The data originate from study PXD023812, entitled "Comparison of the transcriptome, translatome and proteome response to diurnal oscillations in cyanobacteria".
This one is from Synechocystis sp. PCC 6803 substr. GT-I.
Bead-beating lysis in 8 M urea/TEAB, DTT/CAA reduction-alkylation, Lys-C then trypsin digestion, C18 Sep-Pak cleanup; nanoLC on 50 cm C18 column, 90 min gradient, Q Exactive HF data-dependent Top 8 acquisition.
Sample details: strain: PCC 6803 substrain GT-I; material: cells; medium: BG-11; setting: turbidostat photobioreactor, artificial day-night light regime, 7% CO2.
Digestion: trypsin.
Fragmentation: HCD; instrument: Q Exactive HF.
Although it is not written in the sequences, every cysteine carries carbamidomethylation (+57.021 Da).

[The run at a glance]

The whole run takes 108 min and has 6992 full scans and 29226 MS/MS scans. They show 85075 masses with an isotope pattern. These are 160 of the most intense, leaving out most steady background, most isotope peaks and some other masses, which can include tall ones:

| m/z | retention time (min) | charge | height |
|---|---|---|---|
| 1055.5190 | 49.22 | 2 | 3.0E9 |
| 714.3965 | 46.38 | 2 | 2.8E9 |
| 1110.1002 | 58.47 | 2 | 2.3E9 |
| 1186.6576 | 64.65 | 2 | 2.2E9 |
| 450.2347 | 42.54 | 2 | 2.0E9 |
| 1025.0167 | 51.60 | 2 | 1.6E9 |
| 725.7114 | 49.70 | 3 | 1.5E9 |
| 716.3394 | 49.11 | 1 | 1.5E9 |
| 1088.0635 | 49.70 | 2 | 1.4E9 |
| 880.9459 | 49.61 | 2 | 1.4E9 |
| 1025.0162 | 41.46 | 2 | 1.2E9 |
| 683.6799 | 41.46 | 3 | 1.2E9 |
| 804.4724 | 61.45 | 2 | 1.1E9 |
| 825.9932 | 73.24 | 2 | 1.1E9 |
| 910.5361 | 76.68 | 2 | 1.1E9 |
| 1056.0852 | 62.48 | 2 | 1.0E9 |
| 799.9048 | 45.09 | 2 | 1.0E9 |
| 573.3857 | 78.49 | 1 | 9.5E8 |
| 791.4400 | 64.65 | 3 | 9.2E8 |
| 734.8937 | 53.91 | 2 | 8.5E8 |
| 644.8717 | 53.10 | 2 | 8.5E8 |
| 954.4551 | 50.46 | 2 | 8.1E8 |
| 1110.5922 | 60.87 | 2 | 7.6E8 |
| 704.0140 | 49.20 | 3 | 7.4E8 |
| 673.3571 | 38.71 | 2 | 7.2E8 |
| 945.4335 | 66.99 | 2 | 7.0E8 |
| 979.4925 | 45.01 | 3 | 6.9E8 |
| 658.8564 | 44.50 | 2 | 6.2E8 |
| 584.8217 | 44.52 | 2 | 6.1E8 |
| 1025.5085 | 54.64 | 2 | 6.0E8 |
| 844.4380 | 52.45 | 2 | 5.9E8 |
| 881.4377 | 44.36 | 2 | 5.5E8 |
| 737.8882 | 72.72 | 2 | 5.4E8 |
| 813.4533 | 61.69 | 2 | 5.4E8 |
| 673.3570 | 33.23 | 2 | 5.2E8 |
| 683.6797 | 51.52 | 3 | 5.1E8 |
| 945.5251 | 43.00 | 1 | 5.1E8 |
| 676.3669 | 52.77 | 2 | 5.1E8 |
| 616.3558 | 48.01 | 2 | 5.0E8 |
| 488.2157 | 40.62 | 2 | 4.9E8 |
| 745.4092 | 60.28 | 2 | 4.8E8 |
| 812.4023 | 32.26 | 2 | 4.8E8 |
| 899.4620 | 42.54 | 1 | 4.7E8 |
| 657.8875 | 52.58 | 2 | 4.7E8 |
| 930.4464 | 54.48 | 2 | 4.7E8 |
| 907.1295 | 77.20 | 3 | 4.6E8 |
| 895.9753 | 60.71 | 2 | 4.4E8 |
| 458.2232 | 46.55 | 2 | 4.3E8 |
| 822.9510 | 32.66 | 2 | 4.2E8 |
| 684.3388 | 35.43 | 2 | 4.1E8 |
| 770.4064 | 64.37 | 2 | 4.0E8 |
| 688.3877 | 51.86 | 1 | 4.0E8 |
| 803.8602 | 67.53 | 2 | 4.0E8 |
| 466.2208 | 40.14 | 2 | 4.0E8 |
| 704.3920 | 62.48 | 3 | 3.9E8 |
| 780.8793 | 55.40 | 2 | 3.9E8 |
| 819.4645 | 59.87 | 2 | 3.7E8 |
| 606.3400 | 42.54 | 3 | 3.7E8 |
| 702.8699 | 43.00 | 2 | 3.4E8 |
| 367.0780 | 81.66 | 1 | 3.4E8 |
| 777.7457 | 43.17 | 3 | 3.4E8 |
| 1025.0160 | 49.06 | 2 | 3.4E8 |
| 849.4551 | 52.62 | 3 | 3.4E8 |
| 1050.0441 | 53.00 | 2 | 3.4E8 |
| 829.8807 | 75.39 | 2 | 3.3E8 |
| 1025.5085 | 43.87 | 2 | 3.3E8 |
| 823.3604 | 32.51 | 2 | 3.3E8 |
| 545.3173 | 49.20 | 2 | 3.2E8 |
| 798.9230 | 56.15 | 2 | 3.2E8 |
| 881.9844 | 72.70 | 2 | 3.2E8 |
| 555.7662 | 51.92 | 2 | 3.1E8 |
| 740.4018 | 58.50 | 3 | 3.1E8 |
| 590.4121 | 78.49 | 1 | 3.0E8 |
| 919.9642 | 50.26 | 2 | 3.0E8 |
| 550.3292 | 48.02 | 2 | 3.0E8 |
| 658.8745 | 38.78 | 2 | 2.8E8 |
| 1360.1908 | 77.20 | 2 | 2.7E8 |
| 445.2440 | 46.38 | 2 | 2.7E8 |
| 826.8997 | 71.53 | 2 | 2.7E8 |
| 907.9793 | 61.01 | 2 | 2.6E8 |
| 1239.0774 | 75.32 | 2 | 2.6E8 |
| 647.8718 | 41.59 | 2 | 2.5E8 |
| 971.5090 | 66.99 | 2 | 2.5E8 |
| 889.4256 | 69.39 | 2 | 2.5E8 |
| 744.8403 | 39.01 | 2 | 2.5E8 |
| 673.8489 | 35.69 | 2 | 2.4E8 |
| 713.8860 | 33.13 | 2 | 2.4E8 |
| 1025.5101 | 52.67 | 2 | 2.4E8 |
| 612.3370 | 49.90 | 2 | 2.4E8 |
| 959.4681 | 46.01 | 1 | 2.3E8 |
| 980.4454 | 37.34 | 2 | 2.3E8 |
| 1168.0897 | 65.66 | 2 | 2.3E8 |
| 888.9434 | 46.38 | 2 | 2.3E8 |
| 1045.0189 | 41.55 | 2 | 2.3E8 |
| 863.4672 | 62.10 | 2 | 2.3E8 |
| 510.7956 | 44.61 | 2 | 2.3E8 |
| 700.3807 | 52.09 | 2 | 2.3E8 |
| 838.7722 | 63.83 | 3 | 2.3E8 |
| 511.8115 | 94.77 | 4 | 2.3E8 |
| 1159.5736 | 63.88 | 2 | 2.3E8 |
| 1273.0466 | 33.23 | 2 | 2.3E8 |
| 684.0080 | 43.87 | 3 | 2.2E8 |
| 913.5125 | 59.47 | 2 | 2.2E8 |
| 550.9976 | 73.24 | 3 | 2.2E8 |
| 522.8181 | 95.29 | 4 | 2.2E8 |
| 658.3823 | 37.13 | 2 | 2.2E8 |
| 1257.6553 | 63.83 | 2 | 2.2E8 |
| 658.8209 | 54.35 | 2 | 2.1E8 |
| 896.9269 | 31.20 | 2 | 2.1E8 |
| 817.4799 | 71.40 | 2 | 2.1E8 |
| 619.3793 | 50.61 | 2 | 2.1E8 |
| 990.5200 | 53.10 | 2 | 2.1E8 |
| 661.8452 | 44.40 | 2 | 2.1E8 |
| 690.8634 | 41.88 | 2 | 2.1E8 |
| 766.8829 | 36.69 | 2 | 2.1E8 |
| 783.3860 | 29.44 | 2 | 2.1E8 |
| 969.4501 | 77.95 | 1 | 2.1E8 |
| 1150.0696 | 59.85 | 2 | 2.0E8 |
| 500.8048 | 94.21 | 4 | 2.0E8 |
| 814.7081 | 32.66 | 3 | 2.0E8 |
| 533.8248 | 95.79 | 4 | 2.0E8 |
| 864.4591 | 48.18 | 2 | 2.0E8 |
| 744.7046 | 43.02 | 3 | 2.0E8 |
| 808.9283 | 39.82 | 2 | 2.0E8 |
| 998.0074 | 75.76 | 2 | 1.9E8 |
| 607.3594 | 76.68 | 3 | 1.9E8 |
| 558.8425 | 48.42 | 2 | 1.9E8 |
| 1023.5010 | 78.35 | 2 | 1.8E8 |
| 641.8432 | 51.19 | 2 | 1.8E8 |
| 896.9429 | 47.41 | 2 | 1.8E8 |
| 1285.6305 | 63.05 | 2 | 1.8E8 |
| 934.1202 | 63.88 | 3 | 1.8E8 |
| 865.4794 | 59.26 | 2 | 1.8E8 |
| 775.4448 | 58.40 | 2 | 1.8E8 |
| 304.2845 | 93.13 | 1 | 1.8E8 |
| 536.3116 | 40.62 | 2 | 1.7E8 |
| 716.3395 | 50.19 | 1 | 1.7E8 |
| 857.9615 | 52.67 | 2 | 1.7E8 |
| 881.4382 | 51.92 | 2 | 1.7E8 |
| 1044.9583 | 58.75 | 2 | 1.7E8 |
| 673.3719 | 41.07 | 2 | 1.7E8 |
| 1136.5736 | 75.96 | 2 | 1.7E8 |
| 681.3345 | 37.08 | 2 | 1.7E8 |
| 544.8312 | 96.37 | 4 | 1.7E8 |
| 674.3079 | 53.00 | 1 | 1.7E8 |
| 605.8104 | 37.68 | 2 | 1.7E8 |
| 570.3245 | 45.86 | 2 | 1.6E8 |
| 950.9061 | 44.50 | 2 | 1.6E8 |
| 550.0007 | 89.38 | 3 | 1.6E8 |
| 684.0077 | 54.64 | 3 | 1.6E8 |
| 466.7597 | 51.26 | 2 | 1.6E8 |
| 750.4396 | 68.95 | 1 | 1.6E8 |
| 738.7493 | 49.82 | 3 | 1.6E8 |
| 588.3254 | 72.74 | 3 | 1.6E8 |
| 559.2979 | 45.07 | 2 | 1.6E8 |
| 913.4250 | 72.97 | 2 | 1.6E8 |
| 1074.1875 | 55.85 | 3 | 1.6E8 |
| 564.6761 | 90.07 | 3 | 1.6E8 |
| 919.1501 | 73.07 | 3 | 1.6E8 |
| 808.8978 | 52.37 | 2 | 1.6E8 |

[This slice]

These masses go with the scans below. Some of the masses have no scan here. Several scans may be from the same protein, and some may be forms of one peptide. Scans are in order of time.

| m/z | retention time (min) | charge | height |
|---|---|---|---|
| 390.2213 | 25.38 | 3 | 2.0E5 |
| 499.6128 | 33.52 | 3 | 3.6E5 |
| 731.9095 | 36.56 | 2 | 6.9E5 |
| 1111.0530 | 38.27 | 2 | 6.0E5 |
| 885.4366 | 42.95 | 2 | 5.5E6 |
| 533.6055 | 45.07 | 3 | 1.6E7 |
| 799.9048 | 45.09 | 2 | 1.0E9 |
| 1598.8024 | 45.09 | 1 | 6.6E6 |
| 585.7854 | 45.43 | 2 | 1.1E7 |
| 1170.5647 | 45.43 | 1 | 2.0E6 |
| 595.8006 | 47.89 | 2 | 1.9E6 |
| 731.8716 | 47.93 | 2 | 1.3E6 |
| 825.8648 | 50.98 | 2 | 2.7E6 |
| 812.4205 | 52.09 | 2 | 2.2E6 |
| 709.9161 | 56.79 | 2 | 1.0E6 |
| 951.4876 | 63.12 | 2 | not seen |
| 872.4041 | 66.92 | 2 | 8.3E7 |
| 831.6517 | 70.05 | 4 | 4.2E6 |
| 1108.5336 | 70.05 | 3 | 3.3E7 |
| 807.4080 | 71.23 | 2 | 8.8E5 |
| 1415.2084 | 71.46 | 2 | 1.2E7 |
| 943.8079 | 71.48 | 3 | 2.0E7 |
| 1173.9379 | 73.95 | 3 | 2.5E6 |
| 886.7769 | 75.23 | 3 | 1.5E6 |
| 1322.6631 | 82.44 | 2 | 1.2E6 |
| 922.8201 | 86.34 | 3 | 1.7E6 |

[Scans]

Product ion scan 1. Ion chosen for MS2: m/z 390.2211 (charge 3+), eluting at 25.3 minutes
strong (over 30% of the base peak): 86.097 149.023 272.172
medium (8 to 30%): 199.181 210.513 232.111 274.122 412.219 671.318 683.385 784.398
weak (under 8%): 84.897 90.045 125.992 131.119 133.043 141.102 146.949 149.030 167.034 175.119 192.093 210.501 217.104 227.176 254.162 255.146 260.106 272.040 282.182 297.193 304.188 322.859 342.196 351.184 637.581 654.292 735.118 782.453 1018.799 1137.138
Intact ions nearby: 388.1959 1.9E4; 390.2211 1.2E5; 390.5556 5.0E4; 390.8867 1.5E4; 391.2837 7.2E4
Top hit: ILCVPAKDPR
How sure: very strong
Not ruled out: nothing close
Fragment ions:
ion	m/z
y1	175.12
y2	272.17
y6	683.39
y6²⁺	342.20
b2	227.18
b7	782.45
y2-H2O	254.16
y2-NH3	255.15
a2	199.18
CV-CO internal	232.11
CV internal	260.11
LC internal	274.12
PAK internal	297.19
PAKD internal	412.22
Imm-L/I	86.10
Imm-C(cam)	133.04

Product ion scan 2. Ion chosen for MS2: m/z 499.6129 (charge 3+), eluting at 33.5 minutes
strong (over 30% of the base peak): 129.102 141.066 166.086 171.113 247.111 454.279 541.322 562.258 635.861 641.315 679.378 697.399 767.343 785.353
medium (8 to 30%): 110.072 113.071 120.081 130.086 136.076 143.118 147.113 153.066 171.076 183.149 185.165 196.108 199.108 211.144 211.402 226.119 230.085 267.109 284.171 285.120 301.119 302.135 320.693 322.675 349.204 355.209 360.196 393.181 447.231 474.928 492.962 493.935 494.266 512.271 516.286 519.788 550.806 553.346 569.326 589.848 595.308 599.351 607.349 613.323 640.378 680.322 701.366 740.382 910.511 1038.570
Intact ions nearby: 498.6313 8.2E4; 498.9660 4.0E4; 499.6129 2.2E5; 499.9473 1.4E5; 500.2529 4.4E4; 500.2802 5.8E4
Top hit: VM(ox)IVGAGGVGSVVAHK
How sure: very strong
Not ruled out: nothing close
Fragment ions:
ion	m/z
y1	147.11
y2	284.17
y3	355.21
y4	454.28
y5	553.35
y6	640.38
y6²⁺	320.69
y7	697.40
y7²⁺	349.20
y10	910.51
y12	1038.57
y12²⁺	519.79
y13²⁺	569.33
b2	247.11
b3	360.20
b5	516.29
b8	701.37
y1-H2O	129.10
y1-NH3	130.09
p-NH3³⁺	493.94
Imm-H	110.07
p-NH3³⁺+i	494.27

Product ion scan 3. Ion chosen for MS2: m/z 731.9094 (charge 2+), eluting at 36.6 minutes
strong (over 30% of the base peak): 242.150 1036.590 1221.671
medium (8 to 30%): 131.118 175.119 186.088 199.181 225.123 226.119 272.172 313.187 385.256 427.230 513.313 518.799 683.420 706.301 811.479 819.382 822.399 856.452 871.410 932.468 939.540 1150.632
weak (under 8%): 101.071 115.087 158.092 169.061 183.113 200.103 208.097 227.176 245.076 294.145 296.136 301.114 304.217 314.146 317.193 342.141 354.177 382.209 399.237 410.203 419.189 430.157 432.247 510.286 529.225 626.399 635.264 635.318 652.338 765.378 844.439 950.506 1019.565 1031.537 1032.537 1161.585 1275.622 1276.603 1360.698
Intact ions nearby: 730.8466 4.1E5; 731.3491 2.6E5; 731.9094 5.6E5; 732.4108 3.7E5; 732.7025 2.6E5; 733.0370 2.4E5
Top hit: LQANPQQGIQLPR
How sure: very strong
Not ruled out: nothing close
Fragment ions:
ion	m/z
y1	175.12
y2	272.17
y3	385.26
y4	513.31
y5	626.40
y6	683.42
y7	811.48
y8	939.54
y9	1036.59
y9²⁺	518.80
y10	1150.63
y11	1221.67
b2	242.15
b3	313.19
b4	427.23
b6	652.34
b9	950.51
y1-NH3	158.09
y9-NH3	1019.57
y9-NH3²⁺	510.29
b2-NH3	225.12
b4-NH3	410.20
b6-NH3	635.32
a4	399.24
AN internal	186.09
QA internal	200.10
PQ internal	226.12
QAN internal	314.15
PQQ internal	354.18
Imm-Q	101.07

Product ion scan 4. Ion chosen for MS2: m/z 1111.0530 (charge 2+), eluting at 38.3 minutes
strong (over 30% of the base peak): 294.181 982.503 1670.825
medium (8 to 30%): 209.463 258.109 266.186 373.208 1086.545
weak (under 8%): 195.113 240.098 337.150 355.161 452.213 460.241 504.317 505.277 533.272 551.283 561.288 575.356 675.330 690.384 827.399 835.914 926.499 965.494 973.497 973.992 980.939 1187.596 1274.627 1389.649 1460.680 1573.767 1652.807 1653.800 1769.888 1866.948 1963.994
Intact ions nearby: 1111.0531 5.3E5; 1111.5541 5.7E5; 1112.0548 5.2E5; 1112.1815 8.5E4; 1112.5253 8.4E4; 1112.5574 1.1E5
Top hit: EQPPVPLADSTPNTVNTSPEK
How sure: very strong
Not ruled out: nothing close
Fragment ions:
ion	m/z
y3	373.21
y4	460.24
y5	561.29
y6	675.33
y10	1086.55
y11	1187.60
y12	1274.63
y13	1389.65
y14	1460.68
y15	1573.77
y16	1670.83
y16²⁺	835.91
y17	1769.89
y18	1866.95
y19	1963.99
y19²⁺	982.50
b2	258.11
b3	355.16
b4	452.21
b5	551.28
y16-H2O	1652.81
y16-NH3	1653.80
y16-NH3²⁺	827.40
y19-H2O²⁺	973.50
y19-NH3²⁺	973.99
b2-H2O	240.10
b3-H2O	337.15
b5-H2O	533.27
PP internal	195.11
PPV internal	294.18
PPVPL internal	504.32
PPVPLA internal	575.36

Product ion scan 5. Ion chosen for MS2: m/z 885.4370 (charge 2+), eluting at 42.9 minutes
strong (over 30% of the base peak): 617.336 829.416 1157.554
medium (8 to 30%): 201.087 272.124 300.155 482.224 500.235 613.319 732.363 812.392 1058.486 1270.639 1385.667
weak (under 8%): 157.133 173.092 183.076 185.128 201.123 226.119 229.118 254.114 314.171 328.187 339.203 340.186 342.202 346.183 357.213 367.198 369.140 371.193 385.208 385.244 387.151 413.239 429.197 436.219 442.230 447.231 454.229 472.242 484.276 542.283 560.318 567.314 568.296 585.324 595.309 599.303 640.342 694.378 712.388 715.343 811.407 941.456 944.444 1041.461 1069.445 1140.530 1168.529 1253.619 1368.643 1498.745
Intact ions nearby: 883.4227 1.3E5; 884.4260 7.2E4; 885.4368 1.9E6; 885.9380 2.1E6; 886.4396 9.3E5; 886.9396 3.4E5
Top hit: EAALDIVNDPNGITRGD
How sure: very strong
Not ruled out: nothing close
Fragment ions:
ion	m/z
y7	732.36
y8	829.42
y9	944.44
y10	1058.49
y11	1157.55
y12	1270.64
y13	1385.67
y14	1498.75
b2	201.09
b3	272.12
b4	385.21
b5	500.24
b6	613.32
b7	712.39
b9	941.46
y7-NH3	715.34
y8-H2O	811.41
y8-NH3	812.39
y10-NH3	1041.46
y11-NH3	1140.53
y12-NH3	1253.62
y13-NH3	1368.64
b2-H2O	183.08
b3-H2O	254.11
b4-H2O	367.20
b5-H2O	482.22
b6-H2O	595.31
b7-H2O	694.38
a2	173.09
a4	357.21
a5	472.24
a6	585.32
AL-CO internal	157.13
AL internal	185.13
LD-CO internal	201.12
LD internal	229.12
ALD internal	300.16
DIV internal	328.19
LDI internal	342.20
AALD internal	371.19
ALDI internal	413.24
DIVN internal	442.23

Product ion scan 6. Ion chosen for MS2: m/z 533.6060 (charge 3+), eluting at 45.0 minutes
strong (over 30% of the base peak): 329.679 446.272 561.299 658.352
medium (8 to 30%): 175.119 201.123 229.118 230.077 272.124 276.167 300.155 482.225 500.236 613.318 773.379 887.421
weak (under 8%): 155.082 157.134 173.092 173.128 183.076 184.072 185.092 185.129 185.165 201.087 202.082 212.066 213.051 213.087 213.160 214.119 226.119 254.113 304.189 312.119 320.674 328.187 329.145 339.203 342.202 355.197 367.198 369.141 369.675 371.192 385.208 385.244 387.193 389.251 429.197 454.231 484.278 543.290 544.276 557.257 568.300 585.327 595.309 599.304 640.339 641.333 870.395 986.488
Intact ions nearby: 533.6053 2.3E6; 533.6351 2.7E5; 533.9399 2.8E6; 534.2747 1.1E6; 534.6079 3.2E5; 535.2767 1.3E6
Compared with scan 5, this peptide measures about 171.06 Da lighter. Shared peaks include scan 5's b2, b3, b4, b5 and b6. Moved by the same mass: scan 5's y7 to 561.30 (y5 here), y8 to 658.35 (y6 here), y9 to 773.38 (y7 here), y10 to 887.42 (y8 here), y11 to 986.49 (y9 here).
Top hit: EAALDIVNDPN(deam)GITR
How sure: very strong
Not ruled out: nothing close
Fragment ions:
ion	m/z
y1	175.12
y2	276.17
y3	389.25
y4	446.27
y5	561.30
y6	658.35
y6²⁺	329.68
y7	773.38
y7²⁺	387.19
y8	887.42
y9	986.49
b2	201.09
b3	272.12
b4	385.21
b5	500.24
b6	613.32
y5-H2O	543.29
y5-NH3	544.28
y6-H2O	640.34
y6-H2O²⁺	320.67
y8-NH3	870.40
b2-H2O	183.08
b3-H2O	254.11
b4-H2O	367.20
b5-H2O	482.23
b6-H2O	595.31
a2	173.09
a6	585.33
AL-CO internal	157.13
DP-CO internal	185.09
AL internal	185.13
IV-CO internal	185.17
LD-CO internal	201.12
ND-CO internal	202.08
DP internal	213.09
IV internal	213.16
VN internal	214.12
LD internal	229.12
ND internal	230.08
ALD internal	300.16
DIV internal	328.19
VND internal	329.15
LDI internal	342.20
AALD internal	371.19

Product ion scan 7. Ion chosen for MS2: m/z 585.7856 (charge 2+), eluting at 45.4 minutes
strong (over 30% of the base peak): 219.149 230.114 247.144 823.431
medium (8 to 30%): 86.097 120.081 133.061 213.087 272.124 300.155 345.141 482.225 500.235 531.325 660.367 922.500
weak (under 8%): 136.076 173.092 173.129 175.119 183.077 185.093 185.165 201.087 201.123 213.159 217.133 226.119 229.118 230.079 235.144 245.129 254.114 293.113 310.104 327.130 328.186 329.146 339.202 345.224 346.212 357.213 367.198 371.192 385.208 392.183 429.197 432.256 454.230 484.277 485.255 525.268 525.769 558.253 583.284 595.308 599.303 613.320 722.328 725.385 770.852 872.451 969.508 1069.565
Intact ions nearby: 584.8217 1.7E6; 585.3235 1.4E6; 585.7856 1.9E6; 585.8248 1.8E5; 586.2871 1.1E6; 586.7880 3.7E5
Against scan 5, this peptide measures about 599.30 Da lighter. Shared peaks include that scan's b2, b3, b4, b5 and b6. Moved by the same mass: scan 5's y7 to 133.06 (y1 here), y8 to 230.11 (y2 here), y9 to 345.14 (y3 here), y11 to 558.25 (y5 here).
Top hit: EAALDIVNDPN
How sure: very strong
Not ruled out: nothing close
Fragment ions:
ion	m/z
y1	133.06
y2	230.11
y3	345.14
y5	558.25
b2	201.09
b3	272.12
b4	385.21
b5	500.24
b6	613.32
y2-NH3	213.09
y3-H2O	327.13
b2-H2O	183.08
b3-H2O	254.11
b4-H2O	367.20
b5-H2O	482.23
b6-H2O	595.31
a2	173.09
a4	357.21
IV-CO internal	185.17
LD-CO internal	201.12
IV internal	213.16
LD internal	229.12
ND internal	230.08
ALD internal	300.16
DIV internal	328.19
VND internal	329.15
AALD internal	371.19
Imm-L/I	86.10

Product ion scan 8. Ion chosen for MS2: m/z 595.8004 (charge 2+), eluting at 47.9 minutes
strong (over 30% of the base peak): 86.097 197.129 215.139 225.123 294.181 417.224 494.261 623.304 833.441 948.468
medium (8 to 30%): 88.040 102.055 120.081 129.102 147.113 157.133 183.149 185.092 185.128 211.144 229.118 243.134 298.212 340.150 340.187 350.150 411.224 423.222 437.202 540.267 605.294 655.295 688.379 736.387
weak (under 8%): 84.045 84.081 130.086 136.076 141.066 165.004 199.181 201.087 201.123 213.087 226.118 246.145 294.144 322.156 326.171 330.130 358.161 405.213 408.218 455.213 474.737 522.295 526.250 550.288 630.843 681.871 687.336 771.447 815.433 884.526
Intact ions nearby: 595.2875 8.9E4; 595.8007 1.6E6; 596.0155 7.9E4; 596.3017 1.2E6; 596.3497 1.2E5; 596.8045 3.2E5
Top hit: ELDPLEAEFK
How sure: very strong
Not ruled out: nothing close
Fragment ions:
ion	m/z
y1	147.11
y2	294.18
y3	423.22
y4	494.26
y5	623.30
y6	736.39
y7	833.44
y7²⁺	417.22
y8	948.47
y8²⁺	474.74
b2	243.13
b3	358.16
b4	455.21
y1-H2O	129.10
y1-NH3	130.09
y3-H2O	405.21
y5-H2O	605.29
y7-H2O	815.43
y7-H2O²⁺	408.22
b2-H2O	225.12
b3-H2O	340.15
b4-H2O	437.20
b5-H2O	550.29
a1	102.06
a2	215.14
PL-CO internal	183.15
DP-CO internal	185.09
EA internal	201.09
LD-CO internal	201.12
PL internal	211.14
DP internal	213.09
LD internal	229.12
LDP internal	326.17
EAE internal	330.13
PLE internal	340.19
PLEA internal	411.22
PLEAE internal	540.27
PLEAEF internal	687.34
Imm-E-H2O	84.05
Imm-K-NH3	84.08
Imm-L/I	86.10
Imm-D	88.04
Imm-F	120.08

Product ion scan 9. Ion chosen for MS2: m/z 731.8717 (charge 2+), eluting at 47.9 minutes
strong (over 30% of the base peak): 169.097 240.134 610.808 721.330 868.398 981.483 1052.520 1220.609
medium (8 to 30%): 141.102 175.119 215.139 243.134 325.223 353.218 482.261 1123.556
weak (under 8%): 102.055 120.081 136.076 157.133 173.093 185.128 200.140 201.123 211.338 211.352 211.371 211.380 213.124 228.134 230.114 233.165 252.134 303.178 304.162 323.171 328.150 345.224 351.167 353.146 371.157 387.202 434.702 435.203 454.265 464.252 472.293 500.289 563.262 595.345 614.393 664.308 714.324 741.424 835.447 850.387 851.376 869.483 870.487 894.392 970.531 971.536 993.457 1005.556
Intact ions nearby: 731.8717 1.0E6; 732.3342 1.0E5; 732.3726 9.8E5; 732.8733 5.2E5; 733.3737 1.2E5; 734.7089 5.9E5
Top hit: IEPAAIFGTQMER
How sure: very strong
Not ruled out: nothing close
Fragment ions:
ion	m/z
y1	175.12
y2	304.16
y3	435.20
y4	563.26
y5	664.31
y6	721.33
y7	868.40
y7²⁺	434.70
y8	981.48
y9	1052.52
y10	1123.56
y11	1220.61
y11²⁺	610.81
b2	243.13
b5	482.26
b6	595.35
y7-H2O	850.39
y7-NH3	851.38
b5-H2O	464.25
a2	215.14
a5	454.27
PA-CO internal	141.10
AI-CO internal	157.13
PA internal	169.10
AI internal	185.13
TQ internal	230.11
PAA internal	240.13
PAAI internal	353.22
PAAIF internal	500.29
Imm-E	102.06
Imm-F	120.08

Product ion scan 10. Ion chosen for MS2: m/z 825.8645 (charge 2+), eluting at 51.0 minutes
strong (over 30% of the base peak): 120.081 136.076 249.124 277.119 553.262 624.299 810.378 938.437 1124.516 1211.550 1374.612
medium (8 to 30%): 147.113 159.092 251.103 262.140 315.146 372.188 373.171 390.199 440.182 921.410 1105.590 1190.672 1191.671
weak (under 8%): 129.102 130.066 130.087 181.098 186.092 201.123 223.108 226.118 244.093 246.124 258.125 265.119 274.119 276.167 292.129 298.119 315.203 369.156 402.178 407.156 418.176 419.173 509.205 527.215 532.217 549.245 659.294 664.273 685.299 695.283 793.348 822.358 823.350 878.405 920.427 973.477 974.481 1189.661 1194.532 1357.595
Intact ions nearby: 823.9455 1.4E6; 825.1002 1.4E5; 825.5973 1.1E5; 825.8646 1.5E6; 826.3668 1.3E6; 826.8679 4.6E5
Top hit: FEYSWQWAYQDK
How sure: very strong
Not ruled out: nothing close
Fragment ions:
ion	m/z
y1	147.11
y2	262.14
y3	390.20
y4	553.26
y5	624.30
y6	810.38
y7	938.44
y8	1124.52
y9	1211.55
y10	1374.61
b2	277.12
b3	440.18
b4	527.22
y1-H2O	129.10
y1-NH3	130.09
y3-H2O	372.19
y3-NH3	373.17
y6-NH3	793.35
y7-H2O	920.43
y7-NH3	921.41
y9-NH3	1194.53
y10-NH3	1357.60
b4-H2O	509.21
b5-H2O	695.28
a2	249.12
YS-CO internal	223.11
QD internal	244.09
SW-CO internal	246.12
YS internal	251.10
WA internal	258.13
SW internal	274.12
YQ internal	292.13
WQ internal	315.15
SWQ internal	402.18
YQD internal	407.16
QWAY internal	549.25
Imm-F	120.08
Imm-Y	136.08
Imm-W	159.09

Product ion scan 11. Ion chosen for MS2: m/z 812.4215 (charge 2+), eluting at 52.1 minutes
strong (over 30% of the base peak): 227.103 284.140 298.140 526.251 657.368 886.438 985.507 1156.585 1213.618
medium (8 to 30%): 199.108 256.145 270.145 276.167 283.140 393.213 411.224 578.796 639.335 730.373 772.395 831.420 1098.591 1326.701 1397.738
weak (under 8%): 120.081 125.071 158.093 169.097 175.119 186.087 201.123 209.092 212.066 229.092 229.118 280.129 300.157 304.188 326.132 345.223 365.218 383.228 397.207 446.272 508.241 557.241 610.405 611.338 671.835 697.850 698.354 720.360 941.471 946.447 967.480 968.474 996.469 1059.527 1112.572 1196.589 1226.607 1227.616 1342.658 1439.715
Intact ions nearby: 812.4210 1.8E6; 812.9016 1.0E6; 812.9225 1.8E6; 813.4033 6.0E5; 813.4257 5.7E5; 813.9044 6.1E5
Relative to scan 6, the neutral mass is about 25.03 Da heavier. Shared peaks include that scan's y1, y2 and y4.
Top hit: (+26)-EAALDIVNDPNGITR
How sure: strong
Not ruled out: nothing close
Fragment ions:
ion	m/z
y1	175.12
y2	276.17
y4	446.27
y6	657.37
y7	772.40
y8	886.44
y9	985.51
y10	1098.59
y11	1213.62
y12	1326.70
y13	1397.74
b2	227.10
b3	298.14
b4	411.22
b5	526.25
b6	639.34
b9	967.48
y1-NH3	158.09
y9-NH3	968.47
y11-NH3	1196.59
b2-H2O	209.09
b3-H2O	280.13
b4-H2O	393.21
b5-H2O	508.24
a2	199.11
a3	270.15
a4	383.23
a6	611.34
LD-CO internal	201.12
LD internal	229.12
ALD internal	300.16

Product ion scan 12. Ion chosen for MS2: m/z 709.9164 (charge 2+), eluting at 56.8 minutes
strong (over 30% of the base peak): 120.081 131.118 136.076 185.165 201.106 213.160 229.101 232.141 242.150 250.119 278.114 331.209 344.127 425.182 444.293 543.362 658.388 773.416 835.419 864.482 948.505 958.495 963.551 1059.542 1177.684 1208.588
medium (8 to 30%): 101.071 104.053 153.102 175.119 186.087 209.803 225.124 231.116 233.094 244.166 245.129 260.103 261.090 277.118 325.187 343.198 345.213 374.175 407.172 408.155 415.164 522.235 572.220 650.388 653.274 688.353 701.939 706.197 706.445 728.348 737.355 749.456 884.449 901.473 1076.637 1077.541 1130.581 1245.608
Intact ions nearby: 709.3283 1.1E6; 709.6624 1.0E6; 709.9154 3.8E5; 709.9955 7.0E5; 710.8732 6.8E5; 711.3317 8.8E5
Top hit: LQTLVDVGLGYIK
How sure: very strong
Not ruled out: nothing close
Fragment ions:
ion	m/z
y6	650.39
y7	749.46
y8	864.48
y9	963.55
y10	1076.64
y11	1177.68
b2	242.15
b3	343.20
b2-NH3	225.12
b3-H2O	325.19
Imm-Q	101.07
Imm-Y	136.08
Likely co-fragmented peptide: IVMELFDEVTPK, charge 2, m/z 710.87; its peaks: b2 213.16, y2 244.17, y3 345.21, y6 688.35, y7 835.42, y8 948.51, y9 1077.54, y10 1208.59

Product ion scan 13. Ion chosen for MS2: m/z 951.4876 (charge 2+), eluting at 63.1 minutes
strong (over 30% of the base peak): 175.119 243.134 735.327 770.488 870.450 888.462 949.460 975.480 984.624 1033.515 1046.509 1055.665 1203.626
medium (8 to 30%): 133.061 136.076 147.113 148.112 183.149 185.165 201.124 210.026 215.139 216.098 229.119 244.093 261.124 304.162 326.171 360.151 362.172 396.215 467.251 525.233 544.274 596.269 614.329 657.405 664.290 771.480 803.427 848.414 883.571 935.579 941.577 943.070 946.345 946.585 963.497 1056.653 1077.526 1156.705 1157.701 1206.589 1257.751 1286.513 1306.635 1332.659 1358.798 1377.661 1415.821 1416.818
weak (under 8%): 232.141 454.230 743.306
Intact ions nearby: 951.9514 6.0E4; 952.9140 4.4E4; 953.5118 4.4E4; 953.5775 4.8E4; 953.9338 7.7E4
Top hit: ELVDLEGLYPPQLMER
How sure: strong
Not ruled out: nothing close
Fragment ions:
ion	m/z
y1	175.12
y2	304.16
y7	870.45
y8	1033.52
y10	1203.63
y11	1332.66
b2	243.13
a2	215.14
Imm-Y	136.08
Likely co-fragmented peptide: EIAGDGTTTATIIAQALVR, charge 2, m/z 951.02; its peaks: y6 657.41, y7 770.49, y8 883.57, y9 984.62, y10 1055.67, y11 1156.71, y12 1257.75, y13 1358.80, y14 1415.82

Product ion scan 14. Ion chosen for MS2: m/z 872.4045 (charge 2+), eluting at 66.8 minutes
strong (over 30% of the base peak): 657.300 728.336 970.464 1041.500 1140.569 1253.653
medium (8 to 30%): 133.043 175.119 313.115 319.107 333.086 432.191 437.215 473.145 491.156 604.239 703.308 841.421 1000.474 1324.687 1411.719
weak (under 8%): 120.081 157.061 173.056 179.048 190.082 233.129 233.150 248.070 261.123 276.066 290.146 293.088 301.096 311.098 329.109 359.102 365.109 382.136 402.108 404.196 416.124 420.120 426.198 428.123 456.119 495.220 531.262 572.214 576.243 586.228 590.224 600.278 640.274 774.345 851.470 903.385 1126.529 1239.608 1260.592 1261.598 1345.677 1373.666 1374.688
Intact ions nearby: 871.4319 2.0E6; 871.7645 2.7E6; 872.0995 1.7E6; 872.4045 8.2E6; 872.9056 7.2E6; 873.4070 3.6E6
Top hit: GDCSAIVAEIAGYFDR
How sure: very strong
Not ruled out: nothing close
Fragment ions:
ion	m/z
y1	175.12
y2	290.15
y3	437.22
y4	600.28
y5	657.30
y6	728.34
y7	841.42
y8	970.46
y9	1041.50
y10	1140.57
y11	1253.65
y12	1324.69
y13	1411.72
b2	173.06
b3	333.09
b4	420.12
b5	491.16
b6	604.24
b7	703.31
b8	774.35
b9	903.39
y5-NH3	640.27
b4-H2O	402.11
b5-H2O	473.15
b6-H2O	586.23
b12-H2O	1126.53
a6	576.24
CS internal	248.07
DC internal	276.07
CSA-H2O internal	301.10
CSA internal	319.11
CSAI internal	432.19
Imm-F	120.08
Imm-C(cam)	133.04

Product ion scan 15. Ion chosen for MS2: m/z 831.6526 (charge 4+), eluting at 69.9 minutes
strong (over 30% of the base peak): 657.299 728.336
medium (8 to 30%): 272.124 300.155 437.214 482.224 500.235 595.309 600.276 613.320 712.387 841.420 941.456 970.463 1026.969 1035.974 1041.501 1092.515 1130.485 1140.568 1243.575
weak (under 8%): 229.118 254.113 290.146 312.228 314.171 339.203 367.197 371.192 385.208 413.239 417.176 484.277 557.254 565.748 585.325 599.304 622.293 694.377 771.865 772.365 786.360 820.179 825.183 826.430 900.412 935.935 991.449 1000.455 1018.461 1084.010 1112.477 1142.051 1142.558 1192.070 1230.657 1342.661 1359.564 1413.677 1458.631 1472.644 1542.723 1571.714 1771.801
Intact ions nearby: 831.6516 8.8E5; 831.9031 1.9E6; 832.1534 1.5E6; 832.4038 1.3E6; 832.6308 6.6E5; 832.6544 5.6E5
Relative to scan 6, the neutral mass is about 1724.79 Da heavier. Recurring here: scan 6's b3, b4, b5 and b6. Moved by the same mass, divided by the ion's charge: scan 6's y6²⁺ to 1192.07 (y22²⁺ here).
Top hit: EAALDIVNDPN(deam)GITRGDCSAIVAEIAGYFDR
How sure: strong
Not ruled out: nothing close
Fragment ions:
ion	m/z
y2	290.15
y3	437.21
y4	600.28
y5	657.30
y6	728.34
y7	841.42
y8	970.46
y9	1041.50
y10	1140.57
y22²⁺	1192.07
b3	272.12
b4	385.21
b5	500.24
b6	613.32
b7	712.39
b8	826.43
b9	941.46
b19²⁺	1000.46
b20²⁺	1035.97
b21²⁺	1092.52
b22²⁺	1142.05
b3-H2O	254.11
b4-H2O	367.20
b5-H2O	482.22
b6-H2O	595.31
b7-H2O	694.38
b19-H2O²⁺	991.45
b20-H2O²⁺	1026.97
b21-NH3²⁺	1084.01
a6	585.33
LD internal	229.12
ALD internal	300.16
AEI internal	314.17
AALD internal	371.19
ALDI internal	413.24
b22²⁺+i	1142.56

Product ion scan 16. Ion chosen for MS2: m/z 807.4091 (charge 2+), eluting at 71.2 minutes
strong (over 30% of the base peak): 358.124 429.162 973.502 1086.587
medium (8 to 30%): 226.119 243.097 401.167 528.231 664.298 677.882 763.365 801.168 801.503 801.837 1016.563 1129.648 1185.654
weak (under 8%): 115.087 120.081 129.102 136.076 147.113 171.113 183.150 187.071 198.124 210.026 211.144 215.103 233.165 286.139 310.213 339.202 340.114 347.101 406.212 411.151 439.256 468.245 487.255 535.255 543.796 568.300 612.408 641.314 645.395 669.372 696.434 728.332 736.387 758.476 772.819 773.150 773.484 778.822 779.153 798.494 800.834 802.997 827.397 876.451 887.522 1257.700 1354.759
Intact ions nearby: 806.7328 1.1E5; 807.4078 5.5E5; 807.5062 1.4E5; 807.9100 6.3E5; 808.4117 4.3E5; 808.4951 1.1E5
Top hit: (fo)-DVDAVLPLVEECVK
How sure: strong
Not ruled out: nothing close
Fragment ions:
ion	m/z
y1	147.11
y3	406.21
y4	535.26
y5	664.30
y6	763.37
y7	876.45
y8	973.50
y8²⁺	487.26
y9	1086.59
y9²⁺	543.80
y10	1185.65
b2	243.10
b3	358.12
b4	429.16
b5	528.23
b6	641.31
y1-H2O	129.10
b3-H2O	340.11
b4-H2O	411.15
a2	215.10
a4	401.17
AV internal	171.11
LP-CO internal	183.15
DA internal	187.07
LP internal	211.14
VDA internal	286.14
VLP internal	310.21
PLVE internal	439.26
PLVEE internal	568.30
PLVEEC internal	728.33

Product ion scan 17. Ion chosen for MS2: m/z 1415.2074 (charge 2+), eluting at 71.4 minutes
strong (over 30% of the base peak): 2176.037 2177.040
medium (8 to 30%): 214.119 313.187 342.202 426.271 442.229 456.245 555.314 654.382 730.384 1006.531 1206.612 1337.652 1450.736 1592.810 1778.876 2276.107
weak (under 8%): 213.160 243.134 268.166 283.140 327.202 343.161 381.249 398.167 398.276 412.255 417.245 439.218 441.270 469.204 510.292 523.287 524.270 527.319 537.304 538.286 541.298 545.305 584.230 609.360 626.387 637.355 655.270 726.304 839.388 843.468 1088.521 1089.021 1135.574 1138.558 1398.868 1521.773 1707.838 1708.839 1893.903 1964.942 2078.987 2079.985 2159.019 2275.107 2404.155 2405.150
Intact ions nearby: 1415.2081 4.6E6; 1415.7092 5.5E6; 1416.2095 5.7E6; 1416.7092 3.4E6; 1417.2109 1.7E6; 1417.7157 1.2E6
Top hit: VNVIEVPNADADAALMAEYIGQQLER
How sure: very strong
Not ruled out: nothing close
Fragment ions:
ion	m/z
y3	417.25
y4	545.31
y6	730.38
y7	843.47
y8	1006.53
y9	1135.57
y10	1206.61
y11	1337.65
y12	1450.74
y13	1521.77
y14	1592.81
y15	1707.84
y16	1778.88
y17	1893.90
y18	1964.94
y19	2078.99
y20	2176.04
y20²⁺	1088.52
y21	2275.11
y22	2404.16
b2	214.12
b3	313.19
b4	426.27
b5	555.31
b6	654.38
y20-NH3	2159.02
b5-H2O	537.30
b5-NH3	538.29
b6-NH3	637.36
a4	398.28
a5	527.32
a6	626.39
VI internal	213.16
IE internal	243.13
PNA internal	283.14
NVI internal	327.20
VIE internal	342.20
PNAD internal	398.17
VIEV internal	441.27
NVIE internal	456.25
PNADA internal	469.20
PNADAD internal	584.23
y20²⁺+i	1089.02
y15+i	1708.84
y19+i	2079.99
y20+i	2177.04
y21+i	2276.11
y22+i	2405.15

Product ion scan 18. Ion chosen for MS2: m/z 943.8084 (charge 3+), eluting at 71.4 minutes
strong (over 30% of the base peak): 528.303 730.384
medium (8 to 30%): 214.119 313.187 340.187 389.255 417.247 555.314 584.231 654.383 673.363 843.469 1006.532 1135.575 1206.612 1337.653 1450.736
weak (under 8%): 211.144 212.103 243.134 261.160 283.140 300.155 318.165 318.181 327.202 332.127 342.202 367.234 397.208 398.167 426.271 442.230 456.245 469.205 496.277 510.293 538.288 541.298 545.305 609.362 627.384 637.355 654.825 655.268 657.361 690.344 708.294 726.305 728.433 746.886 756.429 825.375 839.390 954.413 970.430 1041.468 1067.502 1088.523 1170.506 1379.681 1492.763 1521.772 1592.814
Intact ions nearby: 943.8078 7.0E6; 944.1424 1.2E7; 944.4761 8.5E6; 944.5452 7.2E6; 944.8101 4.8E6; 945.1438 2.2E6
Same neutral mass as scan 17, in a different charge state and at about the same time. Shared peaks include that scan's y8, y9, y10, y11, y12, y13, y14 and y20²⁺.
Top hit: VNVIEVPNADADAALMAEYIGQQLER
How sure: very strong
Not ruled out: nothing close
Fragment ions:
ion	m/z
y3	417.25
y4	545.31
y5	673.36
y6	730.38
y7	843.47
y8	1006.53
y9	1135.58
y10	1206.61
y11	1337.65
y12	1450.74
y13	1521.77
y14	1592.81
y20²⁺	1088.52
b2	214.12
b3	313.19
b4	426.27
b5	555.31
b6	654.38
b14	1379.68
b15	1492.76
b5-NH3	538.29
b6-NH3	637.36
PN internal	212.10
IE internal	243.13
PNA internal	283.14
NVI internal	327.20
MAE internal	332.13
VIE internal	342.20
PNAD internal	398.17
NVIE internal	456.25
PNADA internal	469.21
PNADAD internal	584.23

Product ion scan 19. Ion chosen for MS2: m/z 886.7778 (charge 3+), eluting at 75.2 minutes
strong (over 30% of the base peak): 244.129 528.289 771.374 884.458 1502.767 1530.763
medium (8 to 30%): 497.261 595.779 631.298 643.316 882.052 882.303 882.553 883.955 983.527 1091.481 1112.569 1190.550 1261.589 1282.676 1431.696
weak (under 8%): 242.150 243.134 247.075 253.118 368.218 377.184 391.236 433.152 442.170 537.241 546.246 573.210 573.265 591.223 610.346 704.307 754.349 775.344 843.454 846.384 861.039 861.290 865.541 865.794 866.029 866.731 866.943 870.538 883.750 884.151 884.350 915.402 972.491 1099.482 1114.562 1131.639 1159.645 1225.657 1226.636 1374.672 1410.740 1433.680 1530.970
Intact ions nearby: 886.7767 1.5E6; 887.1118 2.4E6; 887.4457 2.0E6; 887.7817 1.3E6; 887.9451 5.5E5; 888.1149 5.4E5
Top hit: MDWSAIAASLTTQGLEVIQDPQQR
How sure: very strong
Not ruled out: nothing close
Fragment ions:
ion	m/z
y4	528.29
y5	643.32
y6	771.37
y7	884.46
y8	983.53
y9	1112.57
y10	1225.66
y11	1282.68
y12	1410.74
b2	247.08
b3	433.15
b5	591.22
b6	704.31
b7	775.34
b8	846.38
b14	1433.68
y6-NH3	754.35
y6-H2O²⁺	377.18
b5-H2O	573.21
b9-H2O	915.40

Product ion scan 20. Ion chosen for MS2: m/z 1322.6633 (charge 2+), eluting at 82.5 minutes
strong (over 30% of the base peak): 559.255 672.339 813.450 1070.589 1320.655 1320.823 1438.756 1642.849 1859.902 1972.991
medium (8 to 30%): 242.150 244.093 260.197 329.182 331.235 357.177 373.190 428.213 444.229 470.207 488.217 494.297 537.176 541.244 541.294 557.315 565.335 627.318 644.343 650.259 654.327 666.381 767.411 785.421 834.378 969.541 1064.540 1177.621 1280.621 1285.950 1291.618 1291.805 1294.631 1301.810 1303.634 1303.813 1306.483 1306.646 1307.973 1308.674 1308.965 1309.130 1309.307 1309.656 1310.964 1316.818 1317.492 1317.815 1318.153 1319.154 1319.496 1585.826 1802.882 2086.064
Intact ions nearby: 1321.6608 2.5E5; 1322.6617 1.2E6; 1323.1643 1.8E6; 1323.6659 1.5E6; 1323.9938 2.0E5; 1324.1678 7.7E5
Top hit: DAGLMALLGCGFDPGVTGVFTAYALK
How sure: very strong
Not ruled out: nothing close
Fragment ions:
ion	m/z
y2	260.20
y3	331.24
y4	494.30
y5	565.34
y6	666.38
y7	813.45
y9	969.54
y10	1070.59
y14	1438.76
y15	1585.83
y16	1642.85
y17	1802.88
y18	1859.90
y19	1972.99
y20	2086.06
b3	244.09
b4	357.18
b5	488.22
b6	559.26
b7	672.34
b8	785.42
b5-H2O	470.21
b6-H2O	541.24
b7-H2O	654.33
b8-H2O	767.41
a4	329.18
a7	644.34
AGL internal	242.15
AGLM internal	373.19
LLGC internal	444.23

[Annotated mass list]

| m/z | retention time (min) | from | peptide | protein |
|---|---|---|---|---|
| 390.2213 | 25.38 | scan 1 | ILCVPAKDPR | ppa |
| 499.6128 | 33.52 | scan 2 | VM(ox)IVGAGGVGSVVAHK | slr0049 |
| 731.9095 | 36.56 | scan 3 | LQANPQQGIQLPR | Sll0066 protein (Q55140) |
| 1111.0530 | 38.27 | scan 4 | EQPPVPLADSTPNTVNTSPEK | Sll0066 protein (Q55140) |
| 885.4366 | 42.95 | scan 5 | EAALDIVNDPNGITRGD | cpcB |
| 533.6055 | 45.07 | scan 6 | EAALDIVNDPN(deam)GITR | cpcB |
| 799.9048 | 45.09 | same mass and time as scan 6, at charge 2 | EAALDIVNDPN(deam)GITR | cpcB |
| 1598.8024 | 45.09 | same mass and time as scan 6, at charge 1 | EAALDIVNDPN(deam)GITR | cpcB |
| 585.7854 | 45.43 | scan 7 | EAALDIVNDPN | cpcB |
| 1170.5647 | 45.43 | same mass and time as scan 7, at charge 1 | EAALDIVNDPN | cpcB |
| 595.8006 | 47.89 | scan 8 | ELDPLEAEFK | Sll0162 protein (Q55564) |
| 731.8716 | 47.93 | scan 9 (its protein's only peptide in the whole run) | IEPAAIFGTQMER | chlB (rests on one peptide) |
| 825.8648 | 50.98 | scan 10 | FEYSWQWAYQDK | slr0049 |
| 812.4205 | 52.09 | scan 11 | (+26)-EAALDIVNDPNGITR | cpcB |
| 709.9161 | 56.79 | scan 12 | LQTLVDVGLGYIK | uvrA |
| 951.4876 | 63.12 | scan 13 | ELVDLEGLYPPQLMER | Sll0066 protein (Q55140) |
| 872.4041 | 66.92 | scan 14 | GDCSAIVAEIAGYFDR | cpcB |
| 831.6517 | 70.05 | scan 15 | EAALDIVNDPN(deam)GITRGDCSAIVAEIAGYFDR | cpcB |
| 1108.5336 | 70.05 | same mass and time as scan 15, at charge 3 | EAALDIVNDPN(deam)GITRGDCSAIVAEIAGYFDR | cpcB |
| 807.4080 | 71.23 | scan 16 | (fo)-DVDAVLPLVEECVK | ppa |
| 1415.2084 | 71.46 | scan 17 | VNVIEVPNADADAALMAEYIGQQLER | rpsC |
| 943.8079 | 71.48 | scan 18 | VNVIEVPNADADAALMAEYIGQQLER | rpsC |
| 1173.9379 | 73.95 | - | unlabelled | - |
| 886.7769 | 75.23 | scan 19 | MDWSAIAASLTTQGLEVIQDPQQR | Slr0806 protein (P74033) |
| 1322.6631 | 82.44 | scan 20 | DAGLMALLGCGFDPGVTGVFTAYALK | slr0049 |
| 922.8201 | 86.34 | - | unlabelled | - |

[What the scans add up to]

- Scans 1 and 16: 2 peptides of Inorganic pyrophosphatase (ppa, P80507). These scans cover residues 104-113 and 153-166 of its 169 residues.
- Scans 2, 10 and 20: 3 peptides of Carboxyaminopropylagmatine dehydrogenase (slr0049, Q55131). These scans cover residues 4-19, 113-124 and 127-152 of its 398 residues.
- Scans 3, 4 and 13: 3 peptides of Sll0066 protein (sll0066, Q55140). These scans cover residues 30-42, 163-183 and 229-244 of its 315 residues.
- Scans 5, 6, 7, 11, 14 and 15: 5 peptides of C-phycocyanin beta subunit (cpcB, Q54714). These scans cover residues 136-166 of its 172 residues.